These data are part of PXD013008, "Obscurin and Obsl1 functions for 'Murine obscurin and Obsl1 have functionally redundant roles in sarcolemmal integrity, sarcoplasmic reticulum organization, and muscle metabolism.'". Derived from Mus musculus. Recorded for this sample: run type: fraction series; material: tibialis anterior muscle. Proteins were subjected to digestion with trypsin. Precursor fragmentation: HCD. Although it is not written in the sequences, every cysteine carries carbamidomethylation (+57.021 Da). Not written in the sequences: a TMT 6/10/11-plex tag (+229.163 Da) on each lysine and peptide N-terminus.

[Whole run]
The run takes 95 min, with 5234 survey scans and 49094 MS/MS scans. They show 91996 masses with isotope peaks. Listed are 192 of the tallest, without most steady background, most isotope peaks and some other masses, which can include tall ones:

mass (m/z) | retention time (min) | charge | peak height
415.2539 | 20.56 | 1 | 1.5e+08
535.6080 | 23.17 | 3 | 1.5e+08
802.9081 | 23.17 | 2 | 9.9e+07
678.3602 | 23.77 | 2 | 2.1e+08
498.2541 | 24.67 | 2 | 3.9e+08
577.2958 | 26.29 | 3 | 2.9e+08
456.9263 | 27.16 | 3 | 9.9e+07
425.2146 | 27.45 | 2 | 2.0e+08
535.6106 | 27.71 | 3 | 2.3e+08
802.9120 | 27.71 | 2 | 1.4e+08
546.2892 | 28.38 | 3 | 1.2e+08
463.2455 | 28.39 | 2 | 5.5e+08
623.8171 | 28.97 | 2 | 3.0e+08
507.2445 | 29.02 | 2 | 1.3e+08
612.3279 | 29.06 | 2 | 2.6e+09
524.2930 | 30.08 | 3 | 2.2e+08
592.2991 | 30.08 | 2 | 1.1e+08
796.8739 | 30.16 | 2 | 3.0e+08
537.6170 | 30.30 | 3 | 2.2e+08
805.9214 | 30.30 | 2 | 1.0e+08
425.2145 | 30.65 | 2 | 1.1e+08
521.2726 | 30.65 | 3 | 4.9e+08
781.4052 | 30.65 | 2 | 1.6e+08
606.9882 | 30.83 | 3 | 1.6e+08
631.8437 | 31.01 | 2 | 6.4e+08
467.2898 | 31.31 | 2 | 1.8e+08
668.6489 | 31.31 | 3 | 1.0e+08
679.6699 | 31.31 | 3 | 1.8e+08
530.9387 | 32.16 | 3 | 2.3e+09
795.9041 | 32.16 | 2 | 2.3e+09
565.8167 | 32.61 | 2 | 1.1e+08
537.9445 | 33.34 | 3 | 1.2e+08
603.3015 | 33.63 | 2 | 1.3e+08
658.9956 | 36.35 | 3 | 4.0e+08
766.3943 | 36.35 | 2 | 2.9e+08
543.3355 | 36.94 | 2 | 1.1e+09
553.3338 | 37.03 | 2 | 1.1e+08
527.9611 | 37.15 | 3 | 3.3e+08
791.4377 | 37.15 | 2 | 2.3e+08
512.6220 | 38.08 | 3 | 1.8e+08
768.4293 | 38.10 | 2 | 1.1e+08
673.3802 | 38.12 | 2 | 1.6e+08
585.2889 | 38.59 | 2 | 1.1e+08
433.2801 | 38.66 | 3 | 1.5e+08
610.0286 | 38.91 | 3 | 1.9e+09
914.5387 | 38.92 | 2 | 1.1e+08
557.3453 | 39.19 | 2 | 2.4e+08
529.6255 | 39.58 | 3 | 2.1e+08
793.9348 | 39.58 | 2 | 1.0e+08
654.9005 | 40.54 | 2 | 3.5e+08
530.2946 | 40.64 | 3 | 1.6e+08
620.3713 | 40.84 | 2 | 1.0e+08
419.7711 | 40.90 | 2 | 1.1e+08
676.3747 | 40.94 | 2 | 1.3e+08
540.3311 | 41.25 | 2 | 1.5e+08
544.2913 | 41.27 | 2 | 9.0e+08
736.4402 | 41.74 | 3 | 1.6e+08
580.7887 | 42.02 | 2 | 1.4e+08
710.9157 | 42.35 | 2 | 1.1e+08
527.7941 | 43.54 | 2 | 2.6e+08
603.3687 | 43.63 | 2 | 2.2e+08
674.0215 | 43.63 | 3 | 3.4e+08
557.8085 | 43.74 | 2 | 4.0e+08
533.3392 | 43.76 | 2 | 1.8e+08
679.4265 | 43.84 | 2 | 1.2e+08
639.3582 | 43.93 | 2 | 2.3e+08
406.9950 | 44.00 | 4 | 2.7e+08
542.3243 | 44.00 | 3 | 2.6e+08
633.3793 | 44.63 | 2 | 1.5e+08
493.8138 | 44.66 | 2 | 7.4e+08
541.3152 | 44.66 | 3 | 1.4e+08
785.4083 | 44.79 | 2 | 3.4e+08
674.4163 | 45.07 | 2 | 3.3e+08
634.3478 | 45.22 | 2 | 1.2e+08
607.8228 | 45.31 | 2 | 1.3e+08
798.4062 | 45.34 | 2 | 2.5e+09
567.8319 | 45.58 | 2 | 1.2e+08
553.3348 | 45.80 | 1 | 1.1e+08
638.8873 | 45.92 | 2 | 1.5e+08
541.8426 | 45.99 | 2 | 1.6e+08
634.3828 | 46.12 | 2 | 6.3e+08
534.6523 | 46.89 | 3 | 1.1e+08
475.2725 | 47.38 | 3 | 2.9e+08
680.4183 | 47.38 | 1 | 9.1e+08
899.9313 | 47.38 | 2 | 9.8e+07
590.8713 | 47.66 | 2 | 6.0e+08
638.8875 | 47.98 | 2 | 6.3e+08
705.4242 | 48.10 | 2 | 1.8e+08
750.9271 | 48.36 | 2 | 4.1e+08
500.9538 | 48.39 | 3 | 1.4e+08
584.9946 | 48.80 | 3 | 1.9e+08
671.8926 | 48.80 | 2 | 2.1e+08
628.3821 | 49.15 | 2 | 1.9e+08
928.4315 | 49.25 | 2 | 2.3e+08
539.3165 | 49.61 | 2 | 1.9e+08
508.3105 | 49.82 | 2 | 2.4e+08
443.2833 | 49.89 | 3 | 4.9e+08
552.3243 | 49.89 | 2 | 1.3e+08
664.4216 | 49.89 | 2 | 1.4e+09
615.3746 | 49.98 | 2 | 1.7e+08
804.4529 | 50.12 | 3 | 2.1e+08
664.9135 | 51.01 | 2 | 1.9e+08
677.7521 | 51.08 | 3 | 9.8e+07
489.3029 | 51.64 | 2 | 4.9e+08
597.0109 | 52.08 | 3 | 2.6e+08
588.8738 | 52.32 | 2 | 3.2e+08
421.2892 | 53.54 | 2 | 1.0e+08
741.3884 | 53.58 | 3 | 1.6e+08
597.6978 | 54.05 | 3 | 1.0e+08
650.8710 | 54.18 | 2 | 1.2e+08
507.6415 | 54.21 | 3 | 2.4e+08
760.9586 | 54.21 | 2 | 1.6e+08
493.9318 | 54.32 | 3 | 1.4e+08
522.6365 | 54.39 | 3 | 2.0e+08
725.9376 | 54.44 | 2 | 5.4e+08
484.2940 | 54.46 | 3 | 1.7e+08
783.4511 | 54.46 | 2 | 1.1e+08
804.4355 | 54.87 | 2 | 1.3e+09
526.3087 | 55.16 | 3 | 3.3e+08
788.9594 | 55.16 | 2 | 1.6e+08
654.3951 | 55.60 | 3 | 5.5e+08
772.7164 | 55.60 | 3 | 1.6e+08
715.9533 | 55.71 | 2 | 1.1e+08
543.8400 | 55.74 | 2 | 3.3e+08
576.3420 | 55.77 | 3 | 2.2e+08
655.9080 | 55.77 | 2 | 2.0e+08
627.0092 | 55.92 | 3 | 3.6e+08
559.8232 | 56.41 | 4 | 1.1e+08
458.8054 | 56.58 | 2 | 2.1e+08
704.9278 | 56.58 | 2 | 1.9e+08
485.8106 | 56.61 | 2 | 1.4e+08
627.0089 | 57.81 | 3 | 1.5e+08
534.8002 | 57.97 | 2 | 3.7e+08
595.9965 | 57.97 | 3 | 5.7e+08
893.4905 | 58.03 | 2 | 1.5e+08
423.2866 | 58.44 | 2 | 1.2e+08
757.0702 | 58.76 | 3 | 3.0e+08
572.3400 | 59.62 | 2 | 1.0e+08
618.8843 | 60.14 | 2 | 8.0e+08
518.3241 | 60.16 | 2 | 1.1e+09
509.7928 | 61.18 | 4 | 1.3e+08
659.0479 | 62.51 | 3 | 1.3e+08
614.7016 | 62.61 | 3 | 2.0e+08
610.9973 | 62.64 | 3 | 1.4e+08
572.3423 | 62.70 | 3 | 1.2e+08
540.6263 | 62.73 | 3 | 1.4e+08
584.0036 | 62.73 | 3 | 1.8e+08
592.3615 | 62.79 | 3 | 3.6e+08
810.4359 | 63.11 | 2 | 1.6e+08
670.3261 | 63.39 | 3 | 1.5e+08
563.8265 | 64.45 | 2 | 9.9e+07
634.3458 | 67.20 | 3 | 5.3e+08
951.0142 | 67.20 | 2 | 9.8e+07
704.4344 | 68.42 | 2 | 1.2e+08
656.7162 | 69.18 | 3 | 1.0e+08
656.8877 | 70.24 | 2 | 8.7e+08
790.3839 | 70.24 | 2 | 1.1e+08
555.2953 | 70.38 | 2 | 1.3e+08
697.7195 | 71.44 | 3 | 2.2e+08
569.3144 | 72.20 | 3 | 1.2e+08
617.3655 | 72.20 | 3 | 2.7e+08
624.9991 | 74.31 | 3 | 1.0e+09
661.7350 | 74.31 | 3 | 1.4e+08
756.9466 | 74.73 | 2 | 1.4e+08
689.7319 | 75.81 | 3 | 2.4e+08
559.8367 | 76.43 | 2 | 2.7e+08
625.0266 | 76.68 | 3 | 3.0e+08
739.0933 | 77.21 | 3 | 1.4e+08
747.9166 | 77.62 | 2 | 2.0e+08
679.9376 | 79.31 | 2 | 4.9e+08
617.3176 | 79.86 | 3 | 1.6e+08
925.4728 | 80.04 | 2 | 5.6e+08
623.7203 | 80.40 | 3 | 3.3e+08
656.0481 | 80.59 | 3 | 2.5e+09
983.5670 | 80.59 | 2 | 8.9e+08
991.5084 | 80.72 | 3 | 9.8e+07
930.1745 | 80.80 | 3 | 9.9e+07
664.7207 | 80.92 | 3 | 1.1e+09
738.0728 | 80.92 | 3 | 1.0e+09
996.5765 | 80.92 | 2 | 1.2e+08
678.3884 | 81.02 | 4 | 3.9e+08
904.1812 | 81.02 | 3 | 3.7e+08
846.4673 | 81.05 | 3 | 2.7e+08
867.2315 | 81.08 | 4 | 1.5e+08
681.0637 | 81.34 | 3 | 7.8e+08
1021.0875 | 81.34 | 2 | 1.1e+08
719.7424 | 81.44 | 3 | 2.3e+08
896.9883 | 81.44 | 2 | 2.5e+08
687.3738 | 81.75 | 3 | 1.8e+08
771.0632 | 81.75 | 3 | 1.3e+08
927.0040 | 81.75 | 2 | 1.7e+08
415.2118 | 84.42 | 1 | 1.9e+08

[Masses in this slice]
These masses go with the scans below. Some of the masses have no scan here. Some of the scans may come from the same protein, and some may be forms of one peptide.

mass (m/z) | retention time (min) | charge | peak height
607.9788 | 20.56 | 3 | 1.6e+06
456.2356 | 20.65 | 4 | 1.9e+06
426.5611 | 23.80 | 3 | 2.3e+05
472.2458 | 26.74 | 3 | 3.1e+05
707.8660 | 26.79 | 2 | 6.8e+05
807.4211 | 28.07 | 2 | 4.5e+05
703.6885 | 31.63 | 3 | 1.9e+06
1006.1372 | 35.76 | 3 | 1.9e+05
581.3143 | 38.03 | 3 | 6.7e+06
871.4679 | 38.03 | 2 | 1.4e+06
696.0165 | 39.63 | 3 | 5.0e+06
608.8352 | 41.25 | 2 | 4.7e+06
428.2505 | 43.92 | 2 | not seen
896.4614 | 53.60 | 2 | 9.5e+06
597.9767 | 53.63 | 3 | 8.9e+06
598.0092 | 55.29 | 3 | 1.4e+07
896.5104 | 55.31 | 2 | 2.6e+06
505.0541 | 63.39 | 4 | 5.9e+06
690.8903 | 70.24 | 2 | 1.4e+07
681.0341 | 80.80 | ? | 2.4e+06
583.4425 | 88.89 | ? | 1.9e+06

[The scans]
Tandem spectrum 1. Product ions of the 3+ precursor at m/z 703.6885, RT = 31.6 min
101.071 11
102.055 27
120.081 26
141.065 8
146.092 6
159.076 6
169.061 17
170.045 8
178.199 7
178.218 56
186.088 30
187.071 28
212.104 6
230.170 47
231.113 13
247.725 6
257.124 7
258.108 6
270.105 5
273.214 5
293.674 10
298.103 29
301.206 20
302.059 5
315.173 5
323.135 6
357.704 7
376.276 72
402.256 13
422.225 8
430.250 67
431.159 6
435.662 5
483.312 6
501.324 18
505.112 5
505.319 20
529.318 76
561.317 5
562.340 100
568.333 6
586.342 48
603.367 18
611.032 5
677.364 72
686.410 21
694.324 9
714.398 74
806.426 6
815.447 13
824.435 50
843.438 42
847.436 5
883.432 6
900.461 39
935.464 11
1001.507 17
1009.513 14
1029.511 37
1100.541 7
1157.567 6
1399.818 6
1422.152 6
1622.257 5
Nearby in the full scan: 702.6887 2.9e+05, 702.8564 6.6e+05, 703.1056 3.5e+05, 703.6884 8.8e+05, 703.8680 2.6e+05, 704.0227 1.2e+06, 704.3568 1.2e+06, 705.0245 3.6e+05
Peptide matches:
#1 AEVGQEGEAGQFDGEK: 99%
Fragment ions: Q immonium = 101.07, E immonium = 102.06, F immonium = 120.08, internal EG-CO = 159.08, internal EG-H2O = 169.06, internal GQ = 186.09, internal EG = 187.07, tag ion = 230.17, internal AGQ = 257.12, internal QE = 258.11, a1 = 273.21, b1 = 301.21, y1 = 376.28, a2 = 402.26, b2 = 430.25, a3 = 501.32, y2 = 505.32, b3 = 529.32, y3 = 562.34, b4-H2O = 568.33, b4 = 586.34, y4 = 677.36, b5 = 714.40, y5-H2O = 806.43, a6 = 815.45, y5 = 824.44, b6 = 843.44, b7-NH3 = 883.43, b7 = 900.46, y6-NH3 = 935.46, a8 = 1001.51, y7 = 1009.51, b8 = 1029.51, b9 = 1100.54, b10 = 1157.57

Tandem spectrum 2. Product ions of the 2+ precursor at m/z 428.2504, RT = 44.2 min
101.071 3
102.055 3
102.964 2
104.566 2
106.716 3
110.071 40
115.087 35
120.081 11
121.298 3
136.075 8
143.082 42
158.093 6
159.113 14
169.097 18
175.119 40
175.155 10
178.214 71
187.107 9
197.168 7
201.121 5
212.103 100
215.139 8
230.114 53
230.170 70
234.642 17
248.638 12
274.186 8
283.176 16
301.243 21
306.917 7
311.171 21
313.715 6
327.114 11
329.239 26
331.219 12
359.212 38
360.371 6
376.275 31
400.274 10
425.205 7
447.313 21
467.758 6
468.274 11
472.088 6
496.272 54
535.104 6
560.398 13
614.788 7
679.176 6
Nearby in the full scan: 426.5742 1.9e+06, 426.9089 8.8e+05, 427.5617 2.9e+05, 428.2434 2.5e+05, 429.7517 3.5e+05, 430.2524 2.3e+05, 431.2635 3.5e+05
Peptide matches: no confident match

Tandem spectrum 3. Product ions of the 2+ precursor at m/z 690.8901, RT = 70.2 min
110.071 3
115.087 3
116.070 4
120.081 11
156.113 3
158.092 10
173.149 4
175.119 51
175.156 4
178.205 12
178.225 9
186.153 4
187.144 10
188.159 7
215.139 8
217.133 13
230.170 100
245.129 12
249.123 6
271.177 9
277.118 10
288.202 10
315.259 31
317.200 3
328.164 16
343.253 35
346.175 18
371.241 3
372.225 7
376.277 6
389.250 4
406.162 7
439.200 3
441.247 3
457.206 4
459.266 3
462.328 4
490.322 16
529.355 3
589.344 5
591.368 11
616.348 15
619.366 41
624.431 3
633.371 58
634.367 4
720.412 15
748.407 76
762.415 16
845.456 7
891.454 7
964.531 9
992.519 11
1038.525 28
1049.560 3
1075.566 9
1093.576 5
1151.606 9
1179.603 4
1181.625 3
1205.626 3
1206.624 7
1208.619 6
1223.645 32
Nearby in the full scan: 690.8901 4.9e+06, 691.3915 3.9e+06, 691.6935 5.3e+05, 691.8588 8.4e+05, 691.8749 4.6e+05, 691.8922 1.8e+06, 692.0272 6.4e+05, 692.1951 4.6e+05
Peptide matches:
#1 IFEEPFTIR: 99%
Fragment ions: F immonium = 120.08, y1-NH3 = 158.09, y1 = 175.12, internal TI-CO = 187.14, internal TI = 215.14, internal PF-CO = 217.13, tag ion = 230.17, internal PF = 245.13, internal FT = 249.12, y2-NH3 = 271.18, internal FE = 277.12, y2 = 288.20, a1 = 315.26, internal PFT-H2O = 328.16, b1 = 343.25, internal PFT = 346.18, y3-H2O = 371.24, y3-NH3 = 372.23, y3 = 389.25, internal FEE = 406.16, a2 = 462.33, b2 = 490.32, a3 = 591.37, y5-NH3 = 616.35, b3 = 619.37, y5 = 633.37, a4 = 720.41, b4 = 748.41, y6 = 762.42, b5 = 845.46, y7 = 891.45, a6 = 964.53, b6 = 992.52, y8 = 1038.53, b7-H2O = 1075.57, b7 = 1093.58

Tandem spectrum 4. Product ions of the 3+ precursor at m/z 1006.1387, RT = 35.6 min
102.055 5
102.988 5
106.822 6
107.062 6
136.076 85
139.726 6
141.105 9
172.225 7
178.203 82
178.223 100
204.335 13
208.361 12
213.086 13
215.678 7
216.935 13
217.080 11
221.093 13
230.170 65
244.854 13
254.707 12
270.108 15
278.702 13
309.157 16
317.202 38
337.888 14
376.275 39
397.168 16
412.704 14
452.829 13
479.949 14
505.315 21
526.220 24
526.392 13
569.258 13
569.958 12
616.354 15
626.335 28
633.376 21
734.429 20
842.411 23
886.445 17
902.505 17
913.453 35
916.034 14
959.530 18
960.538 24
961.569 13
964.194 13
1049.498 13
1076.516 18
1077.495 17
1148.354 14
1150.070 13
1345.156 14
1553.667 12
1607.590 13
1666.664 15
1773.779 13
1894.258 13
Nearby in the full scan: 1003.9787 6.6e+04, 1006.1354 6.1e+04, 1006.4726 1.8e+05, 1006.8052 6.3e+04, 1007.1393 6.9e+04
Peptide matches:
#1 SPPDSEAYYGETDSDVDGPATQEK: 90%
Fragment ions: E immonium = 102.06, Y immonium = 136.08, tag ion = 230.17, internal DGP = 270.11, b1 = 317.20, y1 = 376.28, y2 = 505.32, y3-NH3 = 616.35, b4 = 626.34, y3 = 633.38, y4 = 734.43, b6 = 842.41, y6 = 902.51, b7 = 913.45, y7 = 959.53, b8 = 1076.52

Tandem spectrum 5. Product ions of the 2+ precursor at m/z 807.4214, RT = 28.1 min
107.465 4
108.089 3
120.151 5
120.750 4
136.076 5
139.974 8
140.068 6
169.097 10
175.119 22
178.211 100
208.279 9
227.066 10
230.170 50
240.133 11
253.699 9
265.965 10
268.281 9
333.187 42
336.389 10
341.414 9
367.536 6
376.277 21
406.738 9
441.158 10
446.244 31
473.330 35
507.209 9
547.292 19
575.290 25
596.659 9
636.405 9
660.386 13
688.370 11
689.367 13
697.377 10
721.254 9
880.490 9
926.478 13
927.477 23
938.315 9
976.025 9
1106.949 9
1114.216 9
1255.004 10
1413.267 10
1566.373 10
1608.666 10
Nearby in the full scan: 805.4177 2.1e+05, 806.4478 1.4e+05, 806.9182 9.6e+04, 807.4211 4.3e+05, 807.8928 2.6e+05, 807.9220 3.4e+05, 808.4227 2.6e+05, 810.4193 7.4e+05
Peptide matches:
#1 TDELPAAAPADSAR: 65%
#2 another sequence or form: 35%
Fragment ions: y1 = 175.12, tag ion = 230.17, internal PAA = 240.13, y3 = 333.19, b2 = 446.24, a3 = 547.29, b3 = 575.29, b4 = 688.37, y10 = 926.48

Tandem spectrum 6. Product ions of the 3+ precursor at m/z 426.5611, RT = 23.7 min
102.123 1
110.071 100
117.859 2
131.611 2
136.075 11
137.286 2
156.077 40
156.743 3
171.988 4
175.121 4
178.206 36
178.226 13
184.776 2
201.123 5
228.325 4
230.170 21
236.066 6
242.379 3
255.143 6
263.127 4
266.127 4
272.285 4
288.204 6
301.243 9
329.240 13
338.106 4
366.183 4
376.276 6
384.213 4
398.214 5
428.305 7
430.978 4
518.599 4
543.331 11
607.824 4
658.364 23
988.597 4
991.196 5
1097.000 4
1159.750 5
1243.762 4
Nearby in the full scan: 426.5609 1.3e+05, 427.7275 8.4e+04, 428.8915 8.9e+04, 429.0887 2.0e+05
Peptide matches:
#1 VVDDHVEVH: 99%
Fragment ions: H immonium = 110.07, y1 = 156.08, tag ion = 230.17, y2 = 255.14, a1 = 301.24, b1 = 329.24, y3-H2O = 366.18, b5 2+ = 398.21, b2 = 428.31, b3 = 543.33, b4 = 658.36

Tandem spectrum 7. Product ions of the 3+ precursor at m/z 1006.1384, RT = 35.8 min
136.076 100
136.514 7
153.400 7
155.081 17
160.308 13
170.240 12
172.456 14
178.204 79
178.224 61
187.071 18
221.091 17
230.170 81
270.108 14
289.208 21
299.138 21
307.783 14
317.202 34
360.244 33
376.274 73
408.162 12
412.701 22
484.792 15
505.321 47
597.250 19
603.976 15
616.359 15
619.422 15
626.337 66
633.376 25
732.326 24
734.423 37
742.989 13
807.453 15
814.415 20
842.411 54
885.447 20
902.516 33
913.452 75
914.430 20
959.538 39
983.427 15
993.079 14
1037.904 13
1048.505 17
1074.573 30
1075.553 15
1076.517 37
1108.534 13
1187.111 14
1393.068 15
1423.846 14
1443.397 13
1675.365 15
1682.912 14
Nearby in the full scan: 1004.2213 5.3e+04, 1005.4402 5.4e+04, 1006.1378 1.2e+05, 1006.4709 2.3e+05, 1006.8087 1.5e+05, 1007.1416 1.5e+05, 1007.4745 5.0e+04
The same precursor as scan 4 and at about the same time. The peaks in common include that scan's b7, b8, y1, y2, y3, y4, y6 and y7.
Peptide matches:
#1 SPPDSEAYYGETDSDVDGPATQEK: 99%
Fragment ions: Y immonium = 136.08, internal GP = 155.08, internal GE = 187.07, internal YG = 221.09, tag ion = 230.17, internal DGP = 270.11, a1 = 289.21, b1 = 317.20, y1 = 376.27, y2 = 505.32, internal PPDSEA = 597.25, y3-NH3 = 616.36, b4 = 626.34, y3 = 633.38, y4 = 734.42, a6 = 814.42, b6 = 842.41, y6 = 902.52, b7 = 913.45, y7 = 959.54, y8 = 1074.57, b8 = 1076.52

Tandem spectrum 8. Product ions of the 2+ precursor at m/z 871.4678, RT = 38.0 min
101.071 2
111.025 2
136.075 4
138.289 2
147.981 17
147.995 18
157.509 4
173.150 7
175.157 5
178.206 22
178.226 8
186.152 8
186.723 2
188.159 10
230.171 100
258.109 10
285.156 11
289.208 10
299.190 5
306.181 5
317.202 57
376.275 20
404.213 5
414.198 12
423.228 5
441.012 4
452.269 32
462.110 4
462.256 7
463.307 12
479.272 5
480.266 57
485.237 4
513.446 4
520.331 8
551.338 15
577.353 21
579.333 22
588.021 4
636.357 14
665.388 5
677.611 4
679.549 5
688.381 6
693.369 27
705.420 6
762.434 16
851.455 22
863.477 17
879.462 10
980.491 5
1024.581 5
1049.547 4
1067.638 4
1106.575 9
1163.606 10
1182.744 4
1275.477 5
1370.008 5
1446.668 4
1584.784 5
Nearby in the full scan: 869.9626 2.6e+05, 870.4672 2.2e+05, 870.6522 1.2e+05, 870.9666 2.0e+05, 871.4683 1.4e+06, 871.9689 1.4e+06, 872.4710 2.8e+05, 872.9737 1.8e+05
Peptide matches:
#1 SYVGGWTGQGGSK: 99%
Fragment ions: Q immonium = 101.07, Y immonium = 136.08, tag ion = 230.17, a1 = 289.21, b1 = 317.20, y1 = 376.28, a2 = 452.27, b2-H2O = 462.26, y2 = 463.31, b2 = 480.27, y3 = 520.33, a3 = 551.34, y4 = 577.35, b3 = 579.33, b4 = 636.36, y5-NH3 = 688.38, b5 = 693.37, y5 = 705.42, y6 = 762.43, a6 = 851.46, y7 = 863.48, b6 = 879.46, b7 = 980.49, y8 = 1049.55, y9 = 1106.58, y10 = 1163.61

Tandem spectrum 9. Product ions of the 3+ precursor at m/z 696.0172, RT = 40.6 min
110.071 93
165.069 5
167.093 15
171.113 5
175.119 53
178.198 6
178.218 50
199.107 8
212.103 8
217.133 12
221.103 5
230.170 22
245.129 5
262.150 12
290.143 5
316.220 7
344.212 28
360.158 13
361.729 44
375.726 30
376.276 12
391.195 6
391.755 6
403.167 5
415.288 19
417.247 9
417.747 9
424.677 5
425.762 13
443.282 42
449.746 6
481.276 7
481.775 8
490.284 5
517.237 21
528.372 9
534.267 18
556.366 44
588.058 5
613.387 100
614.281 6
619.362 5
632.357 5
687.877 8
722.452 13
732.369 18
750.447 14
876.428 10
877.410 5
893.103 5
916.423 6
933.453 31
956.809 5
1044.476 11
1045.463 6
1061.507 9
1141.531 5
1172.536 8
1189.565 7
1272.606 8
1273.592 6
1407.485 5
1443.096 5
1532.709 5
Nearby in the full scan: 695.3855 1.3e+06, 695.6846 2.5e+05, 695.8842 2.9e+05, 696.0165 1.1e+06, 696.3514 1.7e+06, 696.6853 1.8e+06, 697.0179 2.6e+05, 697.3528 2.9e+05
Peptide matches:
#1 NVLGHM[+15.9949]QQGGSPTPFDR: 99%
Fragment ions: H immonium = 110.07, internal LG = 171.11, y1 = 175.12, internal PT = 199.11, internal PF-CO = 217.13, tag ion = 230.17, internal PF = 245.13, y2 = 290.14, a1 = 316.22, b1 = 344.21, internal PFD = 360.16, b5 2+ = 375.73, a2 = 415.29, b2 = 443.28, y4-NH3 = 517.24, a3 = 528.37, y4 = 534.27, b3 = 556.37, b4 = 613.39, a5 = 722.45, y6 = 732.37, b5 = 750.45, y8 = 876.43, y9-NH3 = 916.42, y9 = 933.45, y10-NH3 = 1044.48, y10 = 1061.51, y11-NH3 = 1172.54, y11 = 1189.57, y12-CH4SO = 1272.61

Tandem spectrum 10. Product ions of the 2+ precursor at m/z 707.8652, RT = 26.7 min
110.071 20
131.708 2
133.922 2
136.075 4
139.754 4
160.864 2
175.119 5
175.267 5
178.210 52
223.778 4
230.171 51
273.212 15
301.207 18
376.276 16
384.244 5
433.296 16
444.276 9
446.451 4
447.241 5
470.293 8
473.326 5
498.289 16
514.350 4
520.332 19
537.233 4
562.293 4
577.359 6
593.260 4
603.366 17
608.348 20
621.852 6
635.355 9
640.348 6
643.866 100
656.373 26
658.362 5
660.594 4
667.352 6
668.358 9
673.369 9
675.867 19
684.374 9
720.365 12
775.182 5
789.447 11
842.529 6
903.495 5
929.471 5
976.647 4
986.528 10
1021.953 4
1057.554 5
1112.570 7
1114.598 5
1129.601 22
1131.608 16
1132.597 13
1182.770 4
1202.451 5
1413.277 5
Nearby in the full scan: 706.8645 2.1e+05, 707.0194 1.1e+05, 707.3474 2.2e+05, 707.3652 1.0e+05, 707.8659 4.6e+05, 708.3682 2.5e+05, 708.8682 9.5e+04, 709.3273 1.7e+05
Peptide matches:
#1 AM[+15.9949]NWM[+15.9949]SGK: 90%
Fragment ions: tag ion = 230.17, a1 = 273.21, b1 = 301.21, y1 = 376.28, b2-CH4SO = 384.24, y2 = 433.30, b3-CH4SO = 498.29, y3 = 520.33, b3 = 562.29, y4-CH4SO = 603.37, y4 = 667.35, parent-CH4SO 2+ = 675.87, y5-CH4SO = 789.45

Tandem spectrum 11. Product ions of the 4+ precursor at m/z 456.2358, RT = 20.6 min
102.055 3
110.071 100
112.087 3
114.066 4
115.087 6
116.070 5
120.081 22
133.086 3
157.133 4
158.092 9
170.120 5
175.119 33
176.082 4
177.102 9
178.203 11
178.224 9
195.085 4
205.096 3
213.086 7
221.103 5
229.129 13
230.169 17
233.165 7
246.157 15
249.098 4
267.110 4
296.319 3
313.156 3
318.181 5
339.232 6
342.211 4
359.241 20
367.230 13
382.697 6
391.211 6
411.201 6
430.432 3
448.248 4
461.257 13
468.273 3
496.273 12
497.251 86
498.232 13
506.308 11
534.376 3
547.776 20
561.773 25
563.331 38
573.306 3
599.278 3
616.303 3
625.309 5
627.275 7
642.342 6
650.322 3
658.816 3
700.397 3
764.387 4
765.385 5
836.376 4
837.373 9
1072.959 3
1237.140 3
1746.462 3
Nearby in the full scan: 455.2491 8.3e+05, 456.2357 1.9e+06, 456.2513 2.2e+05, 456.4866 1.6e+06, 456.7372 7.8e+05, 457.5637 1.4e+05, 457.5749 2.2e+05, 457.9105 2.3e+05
Peptide matches:
#1 HEERPDEHGFIAR: 99%
Fragment ions: E immonium = 102.06, H immonium = 110.07, R-NH3 immonium = 112.09, F immonium = 120.08, y1-NH3 = 158.09, y1 = 175.12, internal GF-CO = 177.10, internal GF = 205.10, internal PD = 213.09, y2-NH3 = 229.13, tag ion = 230.17, y2 = 246.16, internal EH-H2O = 249.10, internal EH = 267.11, internal GFI = 318.18, a1 = 339.23, y3-NH3 = 342.21, y3 = 359.24, b1 = 367.23, b4-NH3 2+ = 382.70, b4 2+ = 391.21, a2 = 468.27, b2 = 496.27, b6 2+ = 497.25, internal ERPD = 498.23, y4 = 506.31, b7 2+ = 561.77, y5 = 563.33, b3 = 625.31, b9 2+ = 658.82, y6 = 700.40, b4-NH3 = 764.39

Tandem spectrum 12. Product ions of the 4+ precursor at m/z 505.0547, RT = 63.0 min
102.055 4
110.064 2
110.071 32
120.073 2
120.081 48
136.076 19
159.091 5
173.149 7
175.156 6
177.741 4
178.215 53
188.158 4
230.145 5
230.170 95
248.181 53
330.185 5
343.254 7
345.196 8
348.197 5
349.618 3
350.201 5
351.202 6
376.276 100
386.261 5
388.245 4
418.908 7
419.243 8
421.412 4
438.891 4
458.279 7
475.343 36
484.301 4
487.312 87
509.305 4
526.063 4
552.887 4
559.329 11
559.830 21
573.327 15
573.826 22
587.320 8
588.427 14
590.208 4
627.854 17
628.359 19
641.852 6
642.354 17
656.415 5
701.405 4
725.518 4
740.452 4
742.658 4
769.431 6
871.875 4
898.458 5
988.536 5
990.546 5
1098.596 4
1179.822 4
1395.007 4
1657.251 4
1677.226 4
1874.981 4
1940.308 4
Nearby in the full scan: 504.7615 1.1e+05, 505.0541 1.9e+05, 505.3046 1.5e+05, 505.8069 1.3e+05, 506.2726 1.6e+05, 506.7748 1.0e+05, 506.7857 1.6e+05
Peptide matches: unassigned

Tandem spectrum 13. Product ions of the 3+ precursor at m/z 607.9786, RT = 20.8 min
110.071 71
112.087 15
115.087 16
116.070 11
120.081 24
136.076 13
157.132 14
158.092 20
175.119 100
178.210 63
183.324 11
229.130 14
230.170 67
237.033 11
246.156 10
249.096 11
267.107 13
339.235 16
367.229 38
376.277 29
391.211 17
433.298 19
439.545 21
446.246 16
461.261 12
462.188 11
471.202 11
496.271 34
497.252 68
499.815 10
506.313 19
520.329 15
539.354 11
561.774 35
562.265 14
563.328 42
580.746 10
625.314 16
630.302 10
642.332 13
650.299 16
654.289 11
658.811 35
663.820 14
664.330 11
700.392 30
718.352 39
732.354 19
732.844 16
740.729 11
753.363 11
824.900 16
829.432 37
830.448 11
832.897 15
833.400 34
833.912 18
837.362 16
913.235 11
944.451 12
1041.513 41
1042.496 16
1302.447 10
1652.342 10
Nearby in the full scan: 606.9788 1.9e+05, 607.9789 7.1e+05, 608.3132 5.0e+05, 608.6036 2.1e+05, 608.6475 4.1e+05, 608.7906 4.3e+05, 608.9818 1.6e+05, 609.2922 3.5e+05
Same neutral mass as scan 11, at another charge and at about the same time. Shared peaks include scan 11's b6 2+, b7 2+, b9 2+, y1, y2, y4, y5 and y6.
Peptide matches:
#1 HEERPDEHGFIAR: 99%
Fragment ions: H immonium = 110.07, R-NH3 immonium = 112.09, F immonium = 120.08, y1-NH3 = 158.09, y1 = 175.12, y2-NH3 = 229.13, tag ion = 230.17, y2 = 246.16, internal EH-H2O = 249.10, internal EH = 267.11, a1 = 339.24, b1 = 367.23, b4 2+ = 391.21, internal EHGF = 471.20, b2 = 496.27, b6 2+ = 497.25, y4 = 506.31, b7 2+ = 561.77, y5 = 563.33, b3 = 625.31, b8 2+ = 630.30, b9-NH3 2+ = 650.30, b9 2+ = 658.81, y6 = 700.39, b10 2+ = 732.35, y7 = 829.43, y8 = 944.45, y9 = 1041.51

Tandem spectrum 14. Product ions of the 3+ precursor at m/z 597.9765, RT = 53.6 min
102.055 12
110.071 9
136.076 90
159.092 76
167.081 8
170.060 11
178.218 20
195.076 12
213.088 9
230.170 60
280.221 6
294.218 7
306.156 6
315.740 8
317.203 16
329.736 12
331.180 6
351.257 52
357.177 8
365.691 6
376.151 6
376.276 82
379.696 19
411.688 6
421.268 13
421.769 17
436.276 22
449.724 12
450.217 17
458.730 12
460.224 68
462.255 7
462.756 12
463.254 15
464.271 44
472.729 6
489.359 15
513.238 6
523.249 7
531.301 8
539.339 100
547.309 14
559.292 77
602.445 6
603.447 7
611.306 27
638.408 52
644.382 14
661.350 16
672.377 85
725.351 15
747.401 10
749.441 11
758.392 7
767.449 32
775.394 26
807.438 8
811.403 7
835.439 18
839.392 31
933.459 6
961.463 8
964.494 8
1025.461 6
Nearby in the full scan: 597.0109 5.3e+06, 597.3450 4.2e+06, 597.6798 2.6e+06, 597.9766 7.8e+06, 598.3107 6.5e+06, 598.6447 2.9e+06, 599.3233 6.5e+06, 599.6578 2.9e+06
Peptide matches:
#1 SFM[+15.9949]NNWEVYK: 99%
Fragment ions: E immonium = 102.06, Y immonium = 136.08, W immonium = 159.09, tag ion = 230.17, b1 = 317.20, y1 = 376.28, a2 = 436.28, b2 = 464.27, y2 = 539.34, b3-CH4SO = 547.31, b3 = 611.31, y3 = 638.41, b4-CH4SO = 661.35, b4 = 725.35, y4-H2O = 749.44, y4 = 767.45, b5-CH4SO = 775.39, b5 = 839.39

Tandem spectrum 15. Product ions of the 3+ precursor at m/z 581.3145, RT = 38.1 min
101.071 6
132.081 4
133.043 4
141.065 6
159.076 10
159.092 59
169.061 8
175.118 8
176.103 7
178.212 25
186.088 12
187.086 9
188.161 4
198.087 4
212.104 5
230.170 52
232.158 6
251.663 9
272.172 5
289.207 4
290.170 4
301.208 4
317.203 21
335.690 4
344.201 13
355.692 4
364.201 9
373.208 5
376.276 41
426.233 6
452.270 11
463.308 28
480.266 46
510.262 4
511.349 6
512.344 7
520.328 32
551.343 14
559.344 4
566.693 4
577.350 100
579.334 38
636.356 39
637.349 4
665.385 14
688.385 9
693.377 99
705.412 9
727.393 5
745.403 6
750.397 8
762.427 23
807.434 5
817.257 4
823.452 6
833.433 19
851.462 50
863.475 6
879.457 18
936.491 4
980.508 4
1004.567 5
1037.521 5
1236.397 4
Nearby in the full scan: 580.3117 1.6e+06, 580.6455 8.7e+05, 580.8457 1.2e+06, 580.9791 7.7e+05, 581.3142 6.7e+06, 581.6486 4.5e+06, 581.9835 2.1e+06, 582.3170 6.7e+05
Same neutral mass as scan 8, in a different charge state and at about the same time. Shared peaks include scan 8's b7, y1, y2, y3, y4, y5, y6 and y7.
Peptide matches:
#1 SYVGGWTGQGGSK: 99%
Fragment ions: Q immonium = 101.07, internal TG-H2O = 141.07, internal TG = 159.08, W immonium = 159.09, internal GQ = 186.09, tag ion = 230.17, y2 2+ = 232.16, y3-H2O 2+ = 251.66, a1 = 289.21, b1 = 317.20, y5-H2O 2+ = 344.20, y6-NH3 2+ = 373.21, y1 = 376.28, a2 = 452.27, y2 = 463.31, b2 = 480.27, y3 = 520.33, a3 = 551.34, y4-H2O = 559.34, y4 = 577.35, b3 = 579.33, b4 = 636.36, a5 = 665.39, y5-NH3 = 688.39, b5 = 693.38, y5 = 705.41, y6-NH3 = 745.40, y6 = 762.43, a6 = 851.46, y7 = 863.48, b6 = 879.46, b7 = 980.51, b8 = 1037.52

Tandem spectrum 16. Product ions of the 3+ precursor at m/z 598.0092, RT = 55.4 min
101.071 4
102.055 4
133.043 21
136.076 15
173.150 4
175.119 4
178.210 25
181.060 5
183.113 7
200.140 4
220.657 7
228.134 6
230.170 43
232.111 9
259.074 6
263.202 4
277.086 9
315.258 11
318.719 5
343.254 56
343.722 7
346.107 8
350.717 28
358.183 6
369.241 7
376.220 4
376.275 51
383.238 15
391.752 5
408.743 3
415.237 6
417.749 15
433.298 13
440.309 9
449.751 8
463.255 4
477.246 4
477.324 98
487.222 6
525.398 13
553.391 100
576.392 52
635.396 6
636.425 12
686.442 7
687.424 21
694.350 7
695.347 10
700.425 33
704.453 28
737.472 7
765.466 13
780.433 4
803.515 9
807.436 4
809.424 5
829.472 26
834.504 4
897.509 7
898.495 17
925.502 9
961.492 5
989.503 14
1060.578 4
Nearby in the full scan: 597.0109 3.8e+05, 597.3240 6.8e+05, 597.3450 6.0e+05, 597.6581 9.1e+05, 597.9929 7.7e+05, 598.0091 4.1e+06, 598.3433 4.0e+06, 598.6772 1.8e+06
Peptide matches:
#1 LPLM[+15.9949]ECVQVTK: 99%
Fragment ions: Q immonium = 101.07, E immonium = 102.06, C(cam) immonium = 133.04, internal VQ-CO = 200.14, internal VQ = 228.13, tag ion = 230.17, internal M[+15.9949]E-H2O = 259.07, internal M[+15.9949]E = 277.09, a1 = 315.26, b1 = 343.25, y4-H2O 2+ = 343.72, internal PLM[+15.9949] = 358.18, y1 = 376.28, b2 = 440.31, y2 = 477.32, internal PLM[+15.9949]E = 487.22, a3 = 525.40, b3 = 553.39, y3 = 576.39, b4-CH4SO = 636.43, y4-H2O = 686.44, y4-NH3 = 687.42, b4 = 700.43, y4 = 704.45, b5-CH4SO = 765.47, y5 = 803.52, b5 = 829.47, b6-CH4SO = 925.50, b6 = 989.50

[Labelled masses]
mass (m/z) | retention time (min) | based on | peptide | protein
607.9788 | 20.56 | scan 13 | HEERPDEHGFIAR | Hspb6
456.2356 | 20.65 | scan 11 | HEERPDEHGFIAR | Hspb6
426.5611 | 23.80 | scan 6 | VVDDHVEVH | Hspb6
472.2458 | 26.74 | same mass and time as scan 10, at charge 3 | AM[+15.9949]NWM[+15.9949]SGK | Pfkm
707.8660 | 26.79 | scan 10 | AM[+15.9949]NWM[+15.9949]SGK | Pfkm
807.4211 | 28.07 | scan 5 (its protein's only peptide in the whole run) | TDELPAAAPADSAR (uncertain) | Cluh, if the peptide is right (rests on one peptide)
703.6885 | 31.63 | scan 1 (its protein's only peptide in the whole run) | AEVGQEGEAGQFDGEK | Akap12 (rests on one peptide)
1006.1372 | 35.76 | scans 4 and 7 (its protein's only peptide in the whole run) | SPPDSEAYYGETDSDVDGPATQEK | Synpo2l (rests on one peptide)
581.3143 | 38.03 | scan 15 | SYVGGWTGQGGSK | Pfkm
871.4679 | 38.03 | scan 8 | SYVGGWTGQGGSK | Pfkm
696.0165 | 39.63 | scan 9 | NVLGHM[+15.9949]QQGGSPTPFDR | Pfkm
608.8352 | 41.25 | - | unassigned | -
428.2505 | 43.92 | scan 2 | unassigned | -
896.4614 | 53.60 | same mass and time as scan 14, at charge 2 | SFM[+15.9949]NNWEVYK | Pfkm
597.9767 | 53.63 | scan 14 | SFM[+15.9949]NNWEVYK | Pfkm
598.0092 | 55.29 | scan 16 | LPLM[+15.9949]ECVQVTK | Pfkm (or a close relative)
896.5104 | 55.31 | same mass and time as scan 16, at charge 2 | LPLM[+15.9949]ECVQVTK | Pfkm (or a close relative)
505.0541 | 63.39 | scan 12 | unassigned | -
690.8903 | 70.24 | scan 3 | IFEEPFTIR | Pfkm
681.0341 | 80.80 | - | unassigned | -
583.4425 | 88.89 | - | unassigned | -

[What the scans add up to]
- Scans 3, 8, 9, 10, 14, 15 and 16: 6 peptides of ATP-dependent 6-phosphofructokinase, muscle type (Pfkm, P47857). These scans cover residues 346-356, 377-386, 454-466, 595-603, 657-673 and 683-690 of its 780 residues. 1 of the peptides could also come from a close relative.
- Scans 6, 11 and 13: 2 peptides of Heat shock protein beta-6 (Hspb6, Q5EBG6). These scans cover residues 92-100 and 103-115 of its 162 residues.